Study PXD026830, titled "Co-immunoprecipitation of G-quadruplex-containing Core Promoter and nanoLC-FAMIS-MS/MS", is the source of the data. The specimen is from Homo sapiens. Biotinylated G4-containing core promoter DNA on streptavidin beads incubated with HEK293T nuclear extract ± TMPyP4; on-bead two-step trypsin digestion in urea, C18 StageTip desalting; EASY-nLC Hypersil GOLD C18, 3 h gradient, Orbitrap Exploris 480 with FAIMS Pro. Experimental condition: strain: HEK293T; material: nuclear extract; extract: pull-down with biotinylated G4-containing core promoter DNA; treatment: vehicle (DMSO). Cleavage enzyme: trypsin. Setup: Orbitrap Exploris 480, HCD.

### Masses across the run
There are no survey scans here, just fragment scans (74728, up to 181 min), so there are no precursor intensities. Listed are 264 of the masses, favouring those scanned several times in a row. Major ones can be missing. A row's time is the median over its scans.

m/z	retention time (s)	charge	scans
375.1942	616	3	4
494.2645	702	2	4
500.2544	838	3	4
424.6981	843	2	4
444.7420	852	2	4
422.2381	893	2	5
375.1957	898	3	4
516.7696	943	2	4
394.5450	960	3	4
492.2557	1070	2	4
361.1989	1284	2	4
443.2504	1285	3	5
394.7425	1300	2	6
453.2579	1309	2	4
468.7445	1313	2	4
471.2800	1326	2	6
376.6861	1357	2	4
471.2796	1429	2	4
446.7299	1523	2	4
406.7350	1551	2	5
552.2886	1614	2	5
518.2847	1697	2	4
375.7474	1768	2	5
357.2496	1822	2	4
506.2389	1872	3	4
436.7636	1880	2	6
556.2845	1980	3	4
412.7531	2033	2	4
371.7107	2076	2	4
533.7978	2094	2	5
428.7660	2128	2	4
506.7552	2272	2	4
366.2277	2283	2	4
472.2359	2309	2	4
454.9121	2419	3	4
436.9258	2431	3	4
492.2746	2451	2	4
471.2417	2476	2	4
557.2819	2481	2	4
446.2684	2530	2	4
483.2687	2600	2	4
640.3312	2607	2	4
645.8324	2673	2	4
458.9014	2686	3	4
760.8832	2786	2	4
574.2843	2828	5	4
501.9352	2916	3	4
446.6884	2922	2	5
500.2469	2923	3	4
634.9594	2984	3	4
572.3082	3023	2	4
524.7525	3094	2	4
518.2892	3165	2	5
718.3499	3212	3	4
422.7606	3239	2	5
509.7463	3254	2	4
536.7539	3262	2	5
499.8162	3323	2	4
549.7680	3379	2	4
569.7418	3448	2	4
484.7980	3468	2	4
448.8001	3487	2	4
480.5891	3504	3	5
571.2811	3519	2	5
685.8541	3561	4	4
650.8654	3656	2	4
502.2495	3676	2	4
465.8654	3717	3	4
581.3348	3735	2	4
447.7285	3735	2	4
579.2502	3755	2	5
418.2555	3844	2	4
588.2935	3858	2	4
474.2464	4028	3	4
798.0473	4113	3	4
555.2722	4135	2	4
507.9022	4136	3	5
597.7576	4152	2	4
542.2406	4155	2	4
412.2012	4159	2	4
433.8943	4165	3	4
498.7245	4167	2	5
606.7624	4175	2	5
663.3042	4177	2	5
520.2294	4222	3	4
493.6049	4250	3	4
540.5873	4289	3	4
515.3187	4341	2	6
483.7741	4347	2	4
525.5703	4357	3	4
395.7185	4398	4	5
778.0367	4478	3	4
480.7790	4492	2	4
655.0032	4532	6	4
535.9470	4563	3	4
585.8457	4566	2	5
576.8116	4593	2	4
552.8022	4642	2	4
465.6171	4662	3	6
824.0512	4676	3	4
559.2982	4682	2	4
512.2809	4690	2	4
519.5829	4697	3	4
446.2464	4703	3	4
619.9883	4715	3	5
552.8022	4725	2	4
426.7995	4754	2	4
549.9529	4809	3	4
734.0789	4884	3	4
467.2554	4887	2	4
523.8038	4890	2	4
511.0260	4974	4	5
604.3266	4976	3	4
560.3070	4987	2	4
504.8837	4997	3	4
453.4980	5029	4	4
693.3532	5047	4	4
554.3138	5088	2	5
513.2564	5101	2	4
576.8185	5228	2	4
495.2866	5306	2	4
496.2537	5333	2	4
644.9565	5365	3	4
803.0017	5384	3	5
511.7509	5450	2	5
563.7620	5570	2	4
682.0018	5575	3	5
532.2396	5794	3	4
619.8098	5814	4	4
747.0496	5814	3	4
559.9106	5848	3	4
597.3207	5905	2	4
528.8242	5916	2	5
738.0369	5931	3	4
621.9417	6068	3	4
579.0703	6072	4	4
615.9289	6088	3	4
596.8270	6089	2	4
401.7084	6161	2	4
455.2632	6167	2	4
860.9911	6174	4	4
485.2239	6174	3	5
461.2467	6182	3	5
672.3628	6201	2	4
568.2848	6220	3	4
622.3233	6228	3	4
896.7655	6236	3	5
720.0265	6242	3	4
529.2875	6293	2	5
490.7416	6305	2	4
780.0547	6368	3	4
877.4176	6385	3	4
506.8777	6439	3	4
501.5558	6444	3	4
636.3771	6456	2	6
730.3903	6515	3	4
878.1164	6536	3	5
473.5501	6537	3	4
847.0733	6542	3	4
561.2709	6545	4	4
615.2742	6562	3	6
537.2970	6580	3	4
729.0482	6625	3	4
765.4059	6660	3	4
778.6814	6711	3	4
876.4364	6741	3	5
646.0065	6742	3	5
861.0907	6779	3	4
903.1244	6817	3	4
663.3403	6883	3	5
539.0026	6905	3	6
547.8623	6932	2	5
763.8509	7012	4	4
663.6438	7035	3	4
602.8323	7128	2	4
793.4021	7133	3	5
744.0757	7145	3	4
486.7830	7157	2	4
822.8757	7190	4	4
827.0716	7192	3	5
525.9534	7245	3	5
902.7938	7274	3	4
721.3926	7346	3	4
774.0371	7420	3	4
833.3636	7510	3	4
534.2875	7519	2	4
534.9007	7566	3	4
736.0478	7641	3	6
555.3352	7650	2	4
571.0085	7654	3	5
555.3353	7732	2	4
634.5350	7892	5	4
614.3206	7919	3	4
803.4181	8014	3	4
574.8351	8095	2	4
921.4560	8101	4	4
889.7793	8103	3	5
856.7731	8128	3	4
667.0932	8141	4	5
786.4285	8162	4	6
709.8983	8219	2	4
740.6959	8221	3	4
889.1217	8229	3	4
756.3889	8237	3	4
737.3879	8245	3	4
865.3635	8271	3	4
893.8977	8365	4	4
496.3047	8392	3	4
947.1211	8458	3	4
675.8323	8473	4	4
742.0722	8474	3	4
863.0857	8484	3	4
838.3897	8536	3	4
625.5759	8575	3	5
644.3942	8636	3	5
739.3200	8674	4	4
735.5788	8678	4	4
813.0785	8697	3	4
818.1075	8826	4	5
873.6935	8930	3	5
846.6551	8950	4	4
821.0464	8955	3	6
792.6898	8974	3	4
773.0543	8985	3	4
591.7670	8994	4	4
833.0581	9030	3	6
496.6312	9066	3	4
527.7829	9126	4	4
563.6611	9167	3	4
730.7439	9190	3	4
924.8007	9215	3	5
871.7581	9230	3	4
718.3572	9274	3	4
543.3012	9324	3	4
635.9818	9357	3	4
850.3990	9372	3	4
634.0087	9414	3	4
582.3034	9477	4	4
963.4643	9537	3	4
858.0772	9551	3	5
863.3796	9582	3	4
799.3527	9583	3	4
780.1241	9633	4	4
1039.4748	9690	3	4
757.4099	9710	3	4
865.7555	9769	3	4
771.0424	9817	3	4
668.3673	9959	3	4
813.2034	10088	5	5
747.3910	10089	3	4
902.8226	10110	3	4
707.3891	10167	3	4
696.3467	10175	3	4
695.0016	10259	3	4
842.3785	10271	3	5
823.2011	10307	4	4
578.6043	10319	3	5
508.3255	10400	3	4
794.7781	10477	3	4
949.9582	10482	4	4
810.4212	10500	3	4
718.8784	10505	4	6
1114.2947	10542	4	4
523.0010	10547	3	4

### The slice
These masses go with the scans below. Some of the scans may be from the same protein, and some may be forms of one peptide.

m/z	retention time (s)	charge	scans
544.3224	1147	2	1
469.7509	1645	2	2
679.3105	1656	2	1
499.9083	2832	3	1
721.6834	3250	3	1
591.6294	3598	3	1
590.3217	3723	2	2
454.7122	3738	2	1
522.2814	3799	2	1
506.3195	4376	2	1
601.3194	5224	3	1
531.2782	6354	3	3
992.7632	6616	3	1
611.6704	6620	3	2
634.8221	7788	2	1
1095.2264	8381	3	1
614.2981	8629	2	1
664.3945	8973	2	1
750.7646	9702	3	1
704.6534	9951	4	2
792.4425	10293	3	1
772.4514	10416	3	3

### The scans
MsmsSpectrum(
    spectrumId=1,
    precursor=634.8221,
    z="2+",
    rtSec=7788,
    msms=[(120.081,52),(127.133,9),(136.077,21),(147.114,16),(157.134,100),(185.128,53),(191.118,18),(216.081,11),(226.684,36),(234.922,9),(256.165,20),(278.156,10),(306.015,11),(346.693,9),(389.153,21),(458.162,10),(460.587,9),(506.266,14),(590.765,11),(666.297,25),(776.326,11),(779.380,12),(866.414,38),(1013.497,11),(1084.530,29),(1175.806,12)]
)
Match: AIAFSIC(cam)DLMK 99%
From: DNA helicase B (HELB, Q8NG08)
Fragment annotation: {"imm. F": 120.081, "y1": 147.114, "a2": 157.134, "b2": 185.128, "b3": 256.165, "y2": 278.156, "int IC(cam)D": 389.153, "y4": 506.266, "y5": 666.297, "y6": 779.380, "y7": 866.414, "y8": 1013.497, "y9": 1084.530}

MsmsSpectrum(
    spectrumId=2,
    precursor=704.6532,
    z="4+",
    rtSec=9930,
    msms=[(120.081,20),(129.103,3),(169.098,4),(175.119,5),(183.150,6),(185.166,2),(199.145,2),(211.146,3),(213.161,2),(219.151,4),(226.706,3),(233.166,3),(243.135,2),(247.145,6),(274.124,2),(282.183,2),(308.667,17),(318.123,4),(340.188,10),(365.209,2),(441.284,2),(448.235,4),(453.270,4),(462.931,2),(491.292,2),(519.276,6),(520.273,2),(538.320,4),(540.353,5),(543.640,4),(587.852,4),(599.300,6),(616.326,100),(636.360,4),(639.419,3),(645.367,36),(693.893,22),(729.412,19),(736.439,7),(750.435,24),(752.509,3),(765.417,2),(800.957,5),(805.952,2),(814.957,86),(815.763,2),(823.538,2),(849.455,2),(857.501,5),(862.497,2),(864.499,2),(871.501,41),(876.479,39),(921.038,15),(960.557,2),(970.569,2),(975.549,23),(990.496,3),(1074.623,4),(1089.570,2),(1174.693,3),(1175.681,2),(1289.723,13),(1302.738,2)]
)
Match: KAQLVVIAHDVDPIELVVFLPALC(cam)R 99%
From: Large ribosomal subunit protein eL8 (RPL7A, P62424)
Fragment annotation: {"imm. F": 120.081, "int PA": 169.098, "y1": 175.119, "int PI-CO": 183.150, "int LV-CO": 185.166, "int VV": 199.145, "int PI": 211.146, "int LV": 213.161, "int VF-CO": 219.151, "int IE": 243.135, "int VF": 247.145, "int LC(cam)": 274.124, "int LPA": 282.183, "y5++": 308.667, "y2-NH3": 318.123, "int PIE": 340.188, "y6++": 365.209, "b4": 441.284, "y3": 448.235, "int PIEL": 453.270, "b13+++": 462.931, "y4": 519.276, "b10++": 538.320, "b5": 540.353, "b15+++": 543.640, "b11++": 587.852, "y5-NH3": 599.300, "y5": 616.326, "b12-H2O++": 636.360, "b6": 639.419, "b12++": 645.367, "b13++": 693.893, "y6": 729.412, "b14++": 750.435, "b7": 752.509, "b15-H2O++": 805.952, "b15++": 814.957, "b8": 823.538, "b16-H2O++": 862.497, "b16++": 871.501, "y7": 876.479, "b17++": 921.038, "b18++": 970.569, "y8": 975.549, "y9": 1074.623, "b11": 1174.693, "b22-H2O++": 1175.681, "b12": 1289.723}

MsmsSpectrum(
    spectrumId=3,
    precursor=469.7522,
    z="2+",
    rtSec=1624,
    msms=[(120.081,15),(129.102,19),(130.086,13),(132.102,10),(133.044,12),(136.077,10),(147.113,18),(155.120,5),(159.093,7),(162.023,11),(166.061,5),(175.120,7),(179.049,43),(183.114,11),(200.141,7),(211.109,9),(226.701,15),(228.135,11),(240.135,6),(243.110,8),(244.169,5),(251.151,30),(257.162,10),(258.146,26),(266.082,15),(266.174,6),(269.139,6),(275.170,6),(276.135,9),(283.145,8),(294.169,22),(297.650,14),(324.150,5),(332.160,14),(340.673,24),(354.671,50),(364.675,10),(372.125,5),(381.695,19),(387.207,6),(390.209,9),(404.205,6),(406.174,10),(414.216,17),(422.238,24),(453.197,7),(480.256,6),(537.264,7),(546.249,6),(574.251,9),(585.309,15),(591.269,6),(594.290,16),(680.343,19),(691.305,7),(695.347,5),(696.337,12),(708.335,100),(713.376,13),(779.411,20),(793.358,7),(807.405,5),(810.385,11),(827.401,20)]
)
Match: RHWGGNVL 98%
From: Large ribosomal subunit protein eL8 (RPL7A, P62424)
Fragment annotation: {"y1": 132.102, "imm. W": 159.093, "a2": 266.174, "b4++": 269.139, "b2": 294.169, "b5++": 297.650, "b6++": 354.671, "b7++": 404.205, "b4": 537.264, "b5": 594.290, "a6": 680.343, "b6-NH3": 691.305, "b6": 708.335, "a7": 779.411, "b7": 807.405}

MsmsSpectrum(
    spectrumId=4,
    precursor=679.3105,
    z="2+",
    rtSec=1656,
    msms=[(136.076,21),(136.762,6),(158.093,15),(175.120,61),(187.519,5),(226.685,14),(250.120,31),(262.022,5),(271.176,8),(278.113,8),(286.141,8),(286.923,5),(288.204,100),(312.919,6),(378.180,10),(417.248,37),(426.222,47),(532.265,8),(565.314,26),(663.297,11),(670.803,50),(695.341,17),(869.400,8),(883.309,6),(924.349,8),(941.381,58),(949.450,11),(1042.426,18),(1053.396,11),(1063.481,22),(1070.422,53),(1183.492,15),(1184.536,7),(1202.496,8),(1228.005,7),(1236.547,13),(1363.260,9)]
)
Match: NYNDRYDEIR 99%
From: Large ribosomal subunit protein eL8 (RPL7A, P62424)
Fragment annotation: {"imm. Y": 136.076, "y1-NH3": 158.093, "y1": 175.120, "a2": 250.120, "y2-NH3": 271.176, "b2": 278.113, "y2": 288.204, "y3": 417.248, "y6++": 426.222, "y4": 532.265, "b5": 663.297, "p-NH3++": 670.803, "y5": 695.341, "b7-NH3": 924.349, "b7": 941.381, "y7-NH3": 949.450, "a8": 1042.426, "b8-NH3": 1053.396, "y8-NH3": 1063.481, "b8": 1070.422, "b9": 1183.492}

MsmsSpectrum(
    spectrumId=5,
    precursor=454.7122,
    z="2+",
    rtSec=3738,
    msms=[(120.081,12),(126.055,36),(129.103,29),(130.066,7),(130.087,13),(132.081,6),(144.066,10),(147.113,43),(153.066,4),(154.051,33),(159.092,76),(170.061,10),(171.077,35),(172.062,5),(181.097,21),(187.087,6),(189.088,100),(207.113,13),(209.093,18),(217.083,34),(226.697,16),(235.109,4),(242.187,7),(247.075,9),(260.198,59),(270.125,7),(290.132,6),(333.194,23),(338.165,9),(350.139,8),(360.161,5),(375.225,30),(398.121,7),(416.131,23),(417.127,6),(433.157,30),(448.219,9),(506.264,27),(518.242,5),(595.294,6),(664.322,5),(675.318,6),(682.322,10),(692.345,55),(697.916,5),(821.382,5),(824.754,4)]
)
Match: SEWMDLK 99%
From: La-related protein 7 (LARP7, Q4G0J3)
Fragment annotation: {"y1-H2O": 129.103, "y1-NH3": 130.087, "y1": 147.113, "imm. W": 159.092, "a2": 189.088, "b2": 217.083, "y2-H2O": 242.187, "int MD": 247.075, "y2": 260.198, "y5-NH3++": 338.165, "int MDL": 360.161, "y3": 375.225, "int WMD": 433.157, "y4": 506.264, "y5-NH3": 675.318, "y5": 692.345, "y6": 821.382}

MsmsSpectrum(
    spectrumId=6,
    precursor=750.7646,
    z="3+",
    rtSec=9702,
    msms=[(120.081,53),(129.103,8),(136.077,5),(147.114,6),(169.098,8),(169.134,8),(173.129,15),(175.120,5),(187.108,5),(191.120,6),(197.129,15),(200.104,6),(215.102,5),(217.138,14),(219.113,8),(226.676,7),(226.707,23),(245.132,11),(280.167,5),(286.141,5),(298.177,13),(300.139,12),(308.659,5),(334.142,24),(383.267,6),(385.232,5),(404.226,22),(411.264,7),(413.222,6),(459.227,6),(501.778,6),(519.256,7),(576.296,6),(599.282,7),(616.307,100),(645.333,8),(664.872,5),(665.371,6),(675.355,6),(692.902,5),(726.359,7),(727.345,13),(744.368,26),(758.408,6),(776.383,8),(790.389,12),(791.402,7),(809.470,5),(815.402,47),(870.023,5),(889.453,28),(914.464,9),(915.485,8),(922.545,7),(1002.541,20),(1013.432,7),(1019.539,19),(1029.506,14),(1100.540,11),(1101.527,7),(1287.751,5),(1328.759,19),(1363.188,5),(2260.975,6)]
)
Match: VPAMLPSLLPVLPEKLFEEK 90%
From: Transcription initiation factor TFIID subunit 3 (TAF3, Q5VWG9)
Fragment annotation: {"imm. F": 120.081, "y1-H2O": 129.103, "y1": 147.114, "a2": 169.134, "b2": 197.129, "y11++": 664.872, "y11++ isotope": 665.371, "b8": 809.470, "b9": 922.545, "y8": 1019.539, "y11": 1328.759}
Probably mixed in: MLIAM(ox)VDVIFADVAQPDQTR, 3+, precursor 750.38. Ions: y1 175.120, b2 245.132, y3 404.226, y4 519.256, y5 616.307, b6 675.355, y6 744.368, b7 790.389, y7 815.402, b8 889.453, y8 914.464, b9 1002.541, y10 1100.540

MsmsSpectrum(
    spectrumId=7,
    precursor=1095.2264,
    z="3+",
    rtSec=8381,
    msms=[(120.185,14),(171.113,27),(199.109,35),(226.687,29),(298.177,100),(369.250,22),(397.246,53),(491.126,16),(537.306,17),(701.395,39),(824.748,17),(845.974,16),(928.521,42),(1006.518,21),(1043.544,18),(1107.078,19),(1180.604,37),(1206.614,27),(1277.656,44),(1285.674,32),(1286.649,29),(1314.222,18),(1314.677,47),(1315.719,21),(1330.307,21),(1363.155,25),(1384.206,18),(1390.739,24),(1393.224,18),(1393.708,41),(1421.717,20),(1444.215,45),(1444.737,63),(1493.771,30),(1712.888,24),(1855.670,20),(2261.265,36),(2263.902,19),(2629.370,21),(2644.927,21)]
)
Match: TPVVTGTGPN(deam)FSLGELQGHLAYDLNPASTGLR 35%; or TPVVTGTGPNFSLGELQ(deam)GHLAYDLNPASTGLR 5%
The peaks do not settle the modification site.
From: Nuclear factor 1 C-type (NFIC, P08651), if the peptide is right
Fragment annotation (top candidate): {"a2": 171.113, "b2": 199.109, "b3": 298.177, "a4": 369.250, "b4": 397.246, "b6-H2O": 537.306, "y7": 701.395, "y9": 928.521, "y19++": 1006.518, "y10": 1043.544, "y11": 1206.614, "y12": 1277.656, "y25++": 1314.677, "y13": 1390.739, "y27++": 1393.708, "y28++": 1444.215, "y29++": 1493.771, "y16": 1712.888}

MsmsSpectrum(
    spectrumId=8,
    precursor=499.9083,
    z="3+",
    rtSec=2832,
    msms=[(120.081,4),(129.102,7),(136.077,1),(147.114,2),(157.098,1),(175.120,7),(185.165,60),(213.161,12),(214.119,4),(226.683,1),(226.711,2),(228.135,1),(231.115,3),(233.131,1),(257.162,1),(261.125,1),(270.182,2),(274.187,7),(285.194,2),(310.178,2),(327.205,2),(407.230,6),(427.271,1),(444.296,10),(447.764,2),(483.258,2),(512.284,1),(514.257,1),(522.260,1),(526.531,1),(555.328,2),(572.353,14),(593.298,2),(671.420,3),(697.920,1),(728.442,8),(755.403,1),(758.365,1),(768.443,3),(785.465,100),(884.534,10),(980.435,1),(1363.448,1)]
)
Match: EFLKEEEADPYK 90%
From: Transcription initiation factor TFIID subunit 3 (TAF3, Q5VWG9)
Fragment annotation: {"imm. F": 120.081, "y1-H2O": 129.102, "imm. Y": 136.077, "y1": 147.114, "y2": 310.178, "y3": 407.230, "y4": 522.260, "y5": 593.298, "y8": 980.435}

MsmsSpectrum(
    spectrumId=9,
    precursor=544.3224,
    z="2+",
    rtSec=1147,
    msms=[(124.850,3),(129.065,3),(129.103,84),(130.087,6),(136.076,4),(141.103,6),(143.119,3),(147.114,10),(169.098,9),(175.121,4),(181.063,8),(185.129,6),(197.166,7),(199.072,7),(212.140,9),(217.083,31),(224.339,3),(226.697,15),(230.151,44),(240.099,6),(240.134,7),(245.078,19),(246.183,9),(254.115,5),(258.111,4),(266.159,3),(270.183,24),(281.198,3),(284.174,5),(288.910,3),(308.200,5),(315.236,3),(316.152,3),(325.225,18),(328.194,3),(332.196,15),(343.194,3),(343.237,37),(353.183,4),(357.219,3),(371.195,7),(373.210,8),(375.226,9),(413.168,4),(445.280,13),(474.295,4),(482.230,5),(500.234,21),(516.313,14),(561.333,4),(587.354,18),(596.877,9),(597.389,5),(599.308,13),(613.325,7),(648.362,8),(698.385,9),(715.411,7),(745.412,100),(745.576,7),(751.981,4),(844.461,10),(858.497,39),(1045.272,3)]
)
Match: TKLPSSVEVK 99%
From: Transcription initiation factor TFIID subunit 3 (TAF3, Q5VWG9)
Fragment annotation: {"y1-H2O": 129.103, "y1-NH3": 130.087, "y1": 147.114, "b2-H2O": 212.140, "b2": 230.151, "y2": 246.183, "a3": 315.236, "int SVE": 316.152, "b3-H2O": 325.225, "b3": 343.237, "b7++": 357.219, "int PSSV": 371.195, "y7++": 373.210, "y3": 375.226, "y4": 474.295, "int PSSVE": 500.234, "y5": 561.333, "int PSSVEV": 599.308, "y6": 648.362, "y7": 745.412, "y8": 858.497}

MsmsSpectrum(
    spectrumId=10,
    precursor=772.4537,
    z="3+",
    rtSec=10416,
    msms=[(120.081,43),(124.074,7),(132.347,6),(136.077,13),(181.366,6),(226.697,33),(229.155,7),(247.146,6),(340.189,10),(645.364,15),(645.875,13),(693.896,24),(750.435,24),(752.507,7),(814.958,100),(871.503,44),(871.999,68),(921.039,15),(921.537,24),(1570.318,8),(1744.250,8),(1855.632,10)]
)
Against scan 2, the neutral mass is about 500.24 Da lighter. The peaks in common include scan 2's b7, b12++, b13++, b14++, b15++, b16++ and b17++.
Match: KAQLVVIAHDVDPIELVVFLP 90%
From: Large ribosomal subunit protein eL8 (RPL7A, P62424)
Fragment annotation: {"imm. F": 120.081, "y2": 229.155, "int VF": 247.146, "int PIE": 340.189, "b12++": 645.364, "b13++": 693.896, "b14++": 750.435, "b7": 752.507, "b15++": 814.958, "b16++": 871.503, "b16++ isotope": 871.999, "b17++": 921.039, "b17++ isotope": 921.537}

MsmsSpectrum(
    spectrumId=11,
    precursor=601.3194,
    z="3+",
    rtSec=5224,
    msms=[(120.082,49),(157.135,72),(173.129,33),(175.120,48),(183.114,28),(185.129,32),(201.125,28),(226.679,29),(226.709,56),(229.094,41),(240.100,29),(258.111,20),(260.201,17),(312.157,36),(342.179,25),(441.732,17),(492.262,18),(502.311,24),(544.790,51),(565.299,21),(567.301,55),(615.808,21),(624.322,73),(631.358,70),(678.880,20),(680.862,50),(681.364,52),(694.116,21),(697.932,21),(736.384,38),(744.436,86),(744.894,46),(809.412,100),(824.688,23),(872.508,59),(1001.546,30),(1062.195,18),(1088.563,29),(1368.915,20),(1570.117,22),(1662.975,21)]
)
Match: ALEQLNGFELAGRPMR 90%
From: Probable RNA-binding protein 23 (RBM23, Q86U06)
Fragment annotation: {"imm. F": 120.082, "a2": 157.135, "y1": 175.120, "b2": 185.129, "y10++": 567.301, "y11-NH3++": 615.808, "y11++": 624.322, "y12++": 680.862, "y12++ isotope": 681.364, "y13-NH3++": 736.384, "y13++": 744.894, "y14++": 809.412}

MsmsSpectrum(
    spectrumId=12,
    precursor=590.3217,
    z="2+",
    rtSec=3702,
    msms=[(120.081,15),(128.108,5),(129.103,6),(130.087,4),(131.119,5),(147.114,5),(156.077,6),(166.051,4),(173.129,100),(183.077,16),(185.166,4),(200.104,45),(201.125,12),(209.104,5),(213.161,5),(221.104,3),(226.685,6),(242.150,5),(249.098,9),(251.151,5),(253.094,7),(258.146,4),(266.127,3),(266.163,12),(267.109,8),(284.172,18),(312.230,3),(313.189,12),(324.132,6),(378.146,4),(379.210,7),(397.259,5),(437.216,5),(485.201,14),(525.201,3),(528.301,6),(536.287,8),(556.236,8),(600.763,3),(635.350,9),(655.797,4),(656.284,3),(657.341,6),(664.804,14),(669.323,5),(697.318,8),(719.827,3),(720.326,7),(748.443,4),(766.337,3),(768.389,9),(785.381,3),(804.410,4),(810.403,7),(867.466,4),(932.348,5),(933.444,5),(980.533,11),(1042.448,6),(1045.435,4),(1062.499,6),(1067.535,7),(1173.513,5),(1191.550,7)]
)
Match: AQLVVIAHDVD 99%
From: Large ribosomal subunit protein eL8 (RPL7A, P62424)
Fragment annotation: {"b2-NH3": 183.077, "b2": 200.104, "int LVV": 312.230, "b3": 313.189, "int AHD": 324.132, "int IAHD": 437.216, "y4": 485.201, "y5": 556.236, "y6": 669.323, "y7": 768.389, "y8": 867.466, "y9": 980.533}

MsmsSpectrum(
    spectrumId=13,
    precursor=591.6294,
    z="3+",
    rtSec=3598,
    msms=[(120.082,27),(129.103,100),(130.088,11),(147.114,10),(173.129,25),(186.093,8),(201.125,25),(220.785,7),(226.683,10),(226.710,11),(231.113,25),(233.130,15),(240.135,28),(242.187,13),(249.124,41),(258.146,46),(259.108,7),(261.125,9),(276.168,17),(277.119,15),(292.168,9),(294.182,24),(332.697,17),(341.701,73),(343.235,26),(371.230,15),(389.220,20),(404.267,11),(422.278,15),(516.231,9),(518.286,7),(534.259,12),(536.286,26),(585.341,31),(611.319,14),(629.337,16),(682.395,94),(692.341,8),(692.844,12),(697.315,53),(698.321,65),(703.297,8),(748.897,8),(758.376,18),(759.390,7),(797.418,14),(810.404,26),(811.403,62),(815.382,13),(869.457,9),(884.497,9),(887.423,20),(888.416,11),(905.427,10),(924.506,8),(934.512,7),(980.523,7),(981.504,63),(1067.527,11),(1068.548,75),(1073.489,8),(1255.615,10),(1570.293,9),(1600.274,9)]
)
Relative to scan 8, this peptide measures about 275.16 Da heavier. The peaks in common include scan 8's y1. Moved by the same mass: that scan's y2 to 585.341 (y4 here), y3 to 682.395 (y5 here), y4 to 797.418 (y6 here).
Match: EFLKEEEADPYKFK 99%
From: Transcription initiation factor TFIID subunit 3 (TAF3, Q5VWG9)
Fragment annotation: {"imm. F": 120.082, "y1-H2O": 129.103, "y1-NH3": 130.088, "y1": 147.114, "a2": 249.124, "b2-H2O": 259.108, "b2": 277.119, "y2": 294.182, "y5++": 341.701, "int PYK": 389.220, "y3-H2O": 404.267, "y3": 422.278, "int KEEE": 516.231, "int PYKF": 536.286, "y4": 585.341, "b5-H2O": 629.337, "y5": 682.395, "y11++": 692.341, "y11++ isotope": 692.844, "b6-H2O": 758.376, "y6": 797.418, "b7-H2O": 887.423, "b7": 905.427, "b9-H2O": 1073.489}
Probably mixed in: ISGLIYEETR, 2+, precursor 590.81. Ions: b2 201.125, b3 258.146, y2 276.168, b4 371.230, y5 697.315, y6 810.404

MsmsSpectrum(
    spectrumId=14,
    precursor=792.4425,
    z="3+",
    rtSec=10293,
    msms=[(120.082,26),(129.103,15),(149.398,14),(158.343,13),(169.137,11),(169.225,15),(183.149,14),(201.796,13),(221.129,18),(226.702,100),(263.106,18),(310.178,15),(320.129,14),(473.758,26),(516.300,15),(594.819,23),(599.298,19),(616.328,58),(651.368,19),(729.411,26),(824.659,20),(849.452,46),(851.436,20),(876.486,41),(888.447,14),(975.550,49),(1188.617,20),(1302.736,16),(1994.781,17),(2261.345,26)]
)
Against scan 2, this peptide measures about 440.28 Da lighter. Recurring here: scan 2's y5, y6, y7 and y8. Shifted by that mass, divided by the ion's charge: scan 2's b12 to 849.452 (b8 here), b13++ to 473.758 (b9++ here), b15++ to 594.819 (b11++ here), b16++ to 651.368 (b12++ here).
Match: VVIAHDVDPIELVVFLPALC(cam)R 90%
From: Large ribosomal subunit protein eL8 (RPL7A, P62424)
Fragment annotation: {"imm. F": 120.082, "b9++": 473.758, "b11++": 594.819, "y5-NH3": 599.298, "y5": 616.328, "b12++": 651.368, "y6": 729.411, "b8": 849.452, "y7": 876.486, "y8": 975.550}

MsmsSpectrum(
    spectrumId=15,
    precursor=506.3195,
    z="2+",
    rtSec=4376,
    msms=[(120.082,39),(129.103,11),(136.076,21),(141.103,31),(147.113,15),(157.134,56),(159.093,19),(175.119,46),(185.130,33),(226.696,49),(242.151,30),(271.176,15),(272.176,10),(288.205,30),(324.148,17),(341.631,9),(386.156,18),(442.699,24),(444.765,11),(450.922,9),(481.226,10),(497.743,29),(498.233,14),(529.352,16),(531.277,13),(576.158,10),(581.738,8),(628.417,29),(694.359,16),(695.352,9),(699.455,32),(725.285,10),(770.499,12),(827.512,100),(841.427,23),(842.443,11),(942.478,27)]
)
Match: ALGAAVQLLR 99%
From: Rho guanine nucleotide exchange factor 40 (ARHGEF40, Q8TER5)
Fragment annotation: {"a2": 157.134, "y1": 175.119, "b2": 185.130, "b3": 242.151, "y2-NH3": 271.176, "y2": 288.205, "y4": 529.352, "y5": 628.417, "y6": 699.455, "y7": 770.499, "y8": 827.512}

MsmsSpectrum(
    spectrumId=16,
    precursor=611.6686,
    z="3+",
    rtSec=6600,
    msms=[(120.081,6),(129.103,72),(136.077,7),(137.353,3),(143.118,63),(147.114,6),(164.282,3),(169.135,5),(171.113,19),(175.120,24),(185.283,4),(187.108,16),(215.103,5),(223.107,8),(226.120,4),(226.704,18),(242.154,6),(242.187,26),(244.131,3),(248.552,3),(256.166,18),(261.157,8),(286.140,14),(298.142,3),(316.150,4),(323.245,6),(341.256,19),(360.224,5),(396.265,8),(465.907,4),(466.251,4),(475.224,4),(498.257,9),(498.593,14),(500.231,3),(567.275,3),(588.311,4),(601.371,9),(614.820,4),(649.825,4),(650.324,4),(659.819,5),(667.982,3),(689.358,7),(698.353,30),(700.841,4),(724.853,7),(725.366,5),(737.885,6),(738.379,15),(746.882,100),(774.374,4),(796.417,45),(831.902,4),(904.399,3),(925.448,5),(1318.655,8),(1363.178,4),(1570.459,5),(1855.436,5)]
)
Match: LKVPPAINQFTQALDR with a sodium ion in place of a proton (+21.982 Da); the site is not settled 40%
From: Large ribosomal subunit protein eL8 (RPL7A, P62424), if the peptide is right
Fragment annotation: {"imm. F": 120.081, "y1": 175.120, "b2": 242.187, "b3-H2O": 323.245, "b3": 341.256, "y13+++": 498.257, "y13+++ isotope": 498.593, "y11++": 649.825, "y11++ isotope": 650.324, "y12++": 698.353, "y13-H2O++": 737.885, "y13++": 746.882, "y14++": 796.417}

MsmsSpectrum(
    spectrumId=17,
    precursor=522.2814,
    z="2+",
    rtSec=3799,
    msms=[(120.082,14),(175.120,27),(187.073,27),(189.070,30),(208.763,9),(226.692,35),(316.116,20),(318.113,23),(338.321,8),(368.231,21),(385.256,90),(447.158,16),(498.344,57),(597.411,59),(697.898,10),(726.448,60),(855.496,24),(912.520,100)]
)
Match: MGEEVIPLR 99%
From: La-related protein 7 (LARP7, Q4G0J3)
Fragment annotation: {"y1": 175.120, "int GE": 187.073, "b2": 189.070, "int GEE": 316.116, "b3": 318.113, "y3-NH3": 368.231, "y3": 385.256, "b4": 447.158, "y4": 498.344, "y5": 597.411, "y6": 726.448, "y7": 855.496, "y8": 912.520}

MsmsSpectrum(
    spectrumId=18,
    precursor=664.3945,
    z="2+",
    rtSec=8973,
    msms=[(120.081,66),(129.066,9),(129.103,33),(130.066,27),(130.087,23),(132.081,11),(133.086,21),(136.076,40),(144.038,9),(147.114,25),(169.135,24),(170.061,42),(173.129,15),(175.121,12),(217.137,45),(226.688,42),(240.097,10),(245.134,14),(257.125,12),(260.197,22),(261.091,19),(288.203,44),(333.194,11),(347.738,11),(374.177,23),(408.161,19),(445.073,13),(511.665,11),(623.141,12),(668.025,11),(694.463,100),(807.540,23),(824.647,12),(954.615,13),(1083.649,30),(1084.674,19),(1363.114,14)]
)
Match: IMEFLPVLLPR 99%
From: DNA helicase B (HELB, Q8NG08)
Fragment annotation: {"imm. F": 120.081, "y1": 175.121, "a2": 217.137, "b2": 245.134, "y6++": 347.738, "b3": 374.177, "int MEF": 408.161, "y6": 694.463, "y7": 807.540, "y8": 954.615, "y9": 1083.649}

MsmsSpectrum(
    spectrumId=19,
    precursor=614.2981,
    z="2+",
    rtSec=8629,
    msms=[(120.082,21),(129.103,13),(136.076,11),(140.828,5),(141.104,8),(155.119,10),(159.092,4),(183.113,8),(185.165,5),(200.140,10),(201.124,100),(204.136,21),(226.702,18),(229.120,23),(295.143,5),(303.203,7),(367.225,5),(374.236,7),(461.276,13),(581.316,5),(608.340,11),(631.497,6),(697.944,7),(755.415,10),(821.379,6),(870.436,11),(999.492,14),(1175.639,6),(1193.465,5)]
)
Match: DLEDFFSAVGK 99%
From: Probable RNA-binding protein 23 (RBM23, Q86U06)
Fragment annotation: {"imm. F": 120.082, "y1-H2O": 129.103, "a2": 201.124, "y2": 204.136, "b2": 229.120, "y3": 303.203, "y4": 374.236, "y5": 461.276, "y6": 608.340, "y7": 755.415, "y8": 870.436, "y9": 999.492}

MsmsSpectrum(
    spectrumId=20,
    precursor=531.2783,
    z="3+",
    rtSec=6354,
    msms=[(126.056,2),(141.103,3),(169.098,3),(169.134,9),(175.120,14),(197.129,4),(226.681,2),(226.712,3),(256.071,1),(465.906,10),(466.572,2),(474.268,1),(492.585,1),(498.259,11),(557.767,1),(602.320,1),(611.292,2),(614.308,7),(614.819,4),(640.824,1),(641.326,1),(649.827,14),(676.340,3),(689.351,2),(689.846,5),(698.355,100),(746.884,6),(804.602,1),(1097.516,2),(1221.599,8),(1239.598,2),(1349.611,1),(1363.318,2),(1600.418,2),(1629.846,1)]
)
Match: not identified

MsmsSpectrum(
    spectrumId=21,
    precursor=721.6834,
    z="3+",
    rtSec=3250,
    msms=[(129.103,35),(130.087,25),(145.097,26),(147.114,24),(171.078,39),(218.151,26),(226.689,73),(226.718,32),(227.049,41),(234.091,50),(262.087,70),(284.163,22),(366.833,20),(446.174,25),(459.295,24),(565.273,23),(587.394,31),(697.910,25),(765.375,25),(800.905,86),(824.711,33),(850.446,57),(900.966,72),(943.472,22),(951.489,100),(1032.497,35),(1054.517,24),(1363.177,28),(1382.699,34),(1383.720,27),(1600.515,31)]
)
Match: TC(cam)TTVAFTQVNSEDKGALAK plus a sodium ion in place of a proton (+21.982 Da), site not determined 90%
From: Large ribosomal subunit protein eL8 (RPL7A, P62424)
Fragment annotation: {"y1-H2O": 129.103, "y1-NH3": 130.087, "y1": 147.114, "y2": 218.151, "a2": 234.091, "b2": 262.087, "b4-H2O": 446.174, "y5": 459.295, "y6": 587.394, "y15++": 800.905, "y16++": 850.446, "y17++": 900.966, "y18++": 951.489, "y10": 1054.517, "y13": 1382.699}

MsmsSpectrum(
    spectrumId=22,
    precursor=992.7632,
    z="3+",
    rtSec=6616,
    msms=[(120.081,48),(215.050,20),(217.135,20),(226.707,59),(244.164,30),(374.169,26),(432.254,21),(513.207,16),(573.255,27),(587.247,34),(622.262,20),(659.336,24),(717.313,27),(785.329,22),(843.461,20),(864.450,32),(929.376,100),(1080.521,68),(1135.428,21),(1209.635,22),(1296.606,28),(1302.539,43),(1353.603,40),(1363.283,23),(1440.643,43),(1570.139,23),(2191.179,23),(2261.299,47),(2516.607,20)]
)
Match: AC(cam)AEREPDPFEFSSGSESEGDIFTSPK 90%
From: Transcription initiation factor TFIID subunit 3 (TAF3, Q5VWG9)
Fragment annotation: {"imm. F": 120.081, "y2": 244.164, "int PFE": 374.169, "y4": 432.254, "b10++": 587.247, "y8": 864.450, "b8": 929.376, "y10": 1080.521, "y12": 1296.606, "b11": 1302.539, "y13": 1353.603, "y14": 1440.643}

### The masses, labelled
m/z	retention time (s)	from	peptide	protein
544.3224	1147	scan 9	TKLPSSVEVK	TAF3
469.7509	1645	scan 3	RHWGGNVL	RPL7A
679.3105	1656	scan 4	NYNDRYDEIR	RPL7A
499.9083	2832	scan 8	EFLKEEEADPYK	TAF3
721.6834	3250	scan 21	TC(cam)TTVAFTQVNSEDKGALAK with a sodium ion in place of a proton (+21.982 Da); the site is not settled	RPL7A
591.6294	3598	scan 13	EFLKEEEADPYKFK	TAF3
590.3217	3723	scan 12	AQLVVIAHDVD	RPL7A
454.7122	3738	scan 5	SEWMDLK	LARP7
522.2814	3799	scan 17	MGEEVIPLR	LARP7
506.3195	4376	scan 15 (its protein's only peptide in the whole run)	ALGAAVQLLR	ARHGEF40 (rests on one peptide)
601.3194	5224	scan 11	ALEQLNGFELAGRPMR	RBM23
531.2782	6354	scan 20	unassigned	-
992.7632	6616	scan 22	AC(cam)AEREPDPFEFSSGSESEGDIFTSPK	TAF3
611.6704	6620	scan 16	LKVPPAINQFTQALDR with a sodium ion in place of a proton (+21.982 Da) (unlocalised) (only a guess)	RPL7A, if the peptide is right
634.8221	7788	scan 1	AIAFSIC(cam)DLMK	HELB
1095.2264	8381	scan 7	TPVVTGTGPN(deam)FSLGELQGHLAYDLNPASTGLR (only a guess)	NFIC, if the peptide is right
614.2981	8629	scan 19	DLEDFFSAVGK	RBM23
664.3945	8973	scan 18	IMEFLPVLLPR	HELB
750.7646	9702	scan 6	VPAMLPSLLPVLPEKLFEEK	TAF3
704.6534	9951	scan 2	KAQLVVIAHDVDPIELVVFLPALC(cam)R	RPL7A
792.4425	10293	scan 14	VVIAHDVDPIELVVFLPALC(cam)R	RPL7A
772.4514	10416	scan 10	KAQLVVIAHDVDPIELVVFLP	RPL7A

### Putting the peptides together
- Scans 1 and 18: 2 peptides of DNA helicase B (HELB, Q8NG08). These scans cover residues 217-227 and 362-372 of its 1087 residues.
- Scans 2, 3, 4, 10, 12, 14 and 21: 7 peptides of Large ribosomal subunit protein eL8 (RPL7A, P62424). These scans cover residues 151-175, 198-217 and 225-242 of its 266 residues. Scan 16 may belong here too.
- Scans 5 and 17: 2 peptides of La-related protein 7 (LARP7, Q4G0J3). These scans cover residues 369-377 and 382-388 of its 582 residues.
- Scans 6, 8, 9, 13 and 22: 5 peptides of Transcription initiation factor TFIID subunit 3 (TAF3, Q5VWG9). These scans cover residues 398-424, 513-522, 578-591 and 674-693 of its 929 residues.
- Scans 11 and 19: 2 peptides of Probable RNA-binding protein 23 (RBM23, Q86U06). These scans cover residues 181-191 and 320-335 of its 439 residues.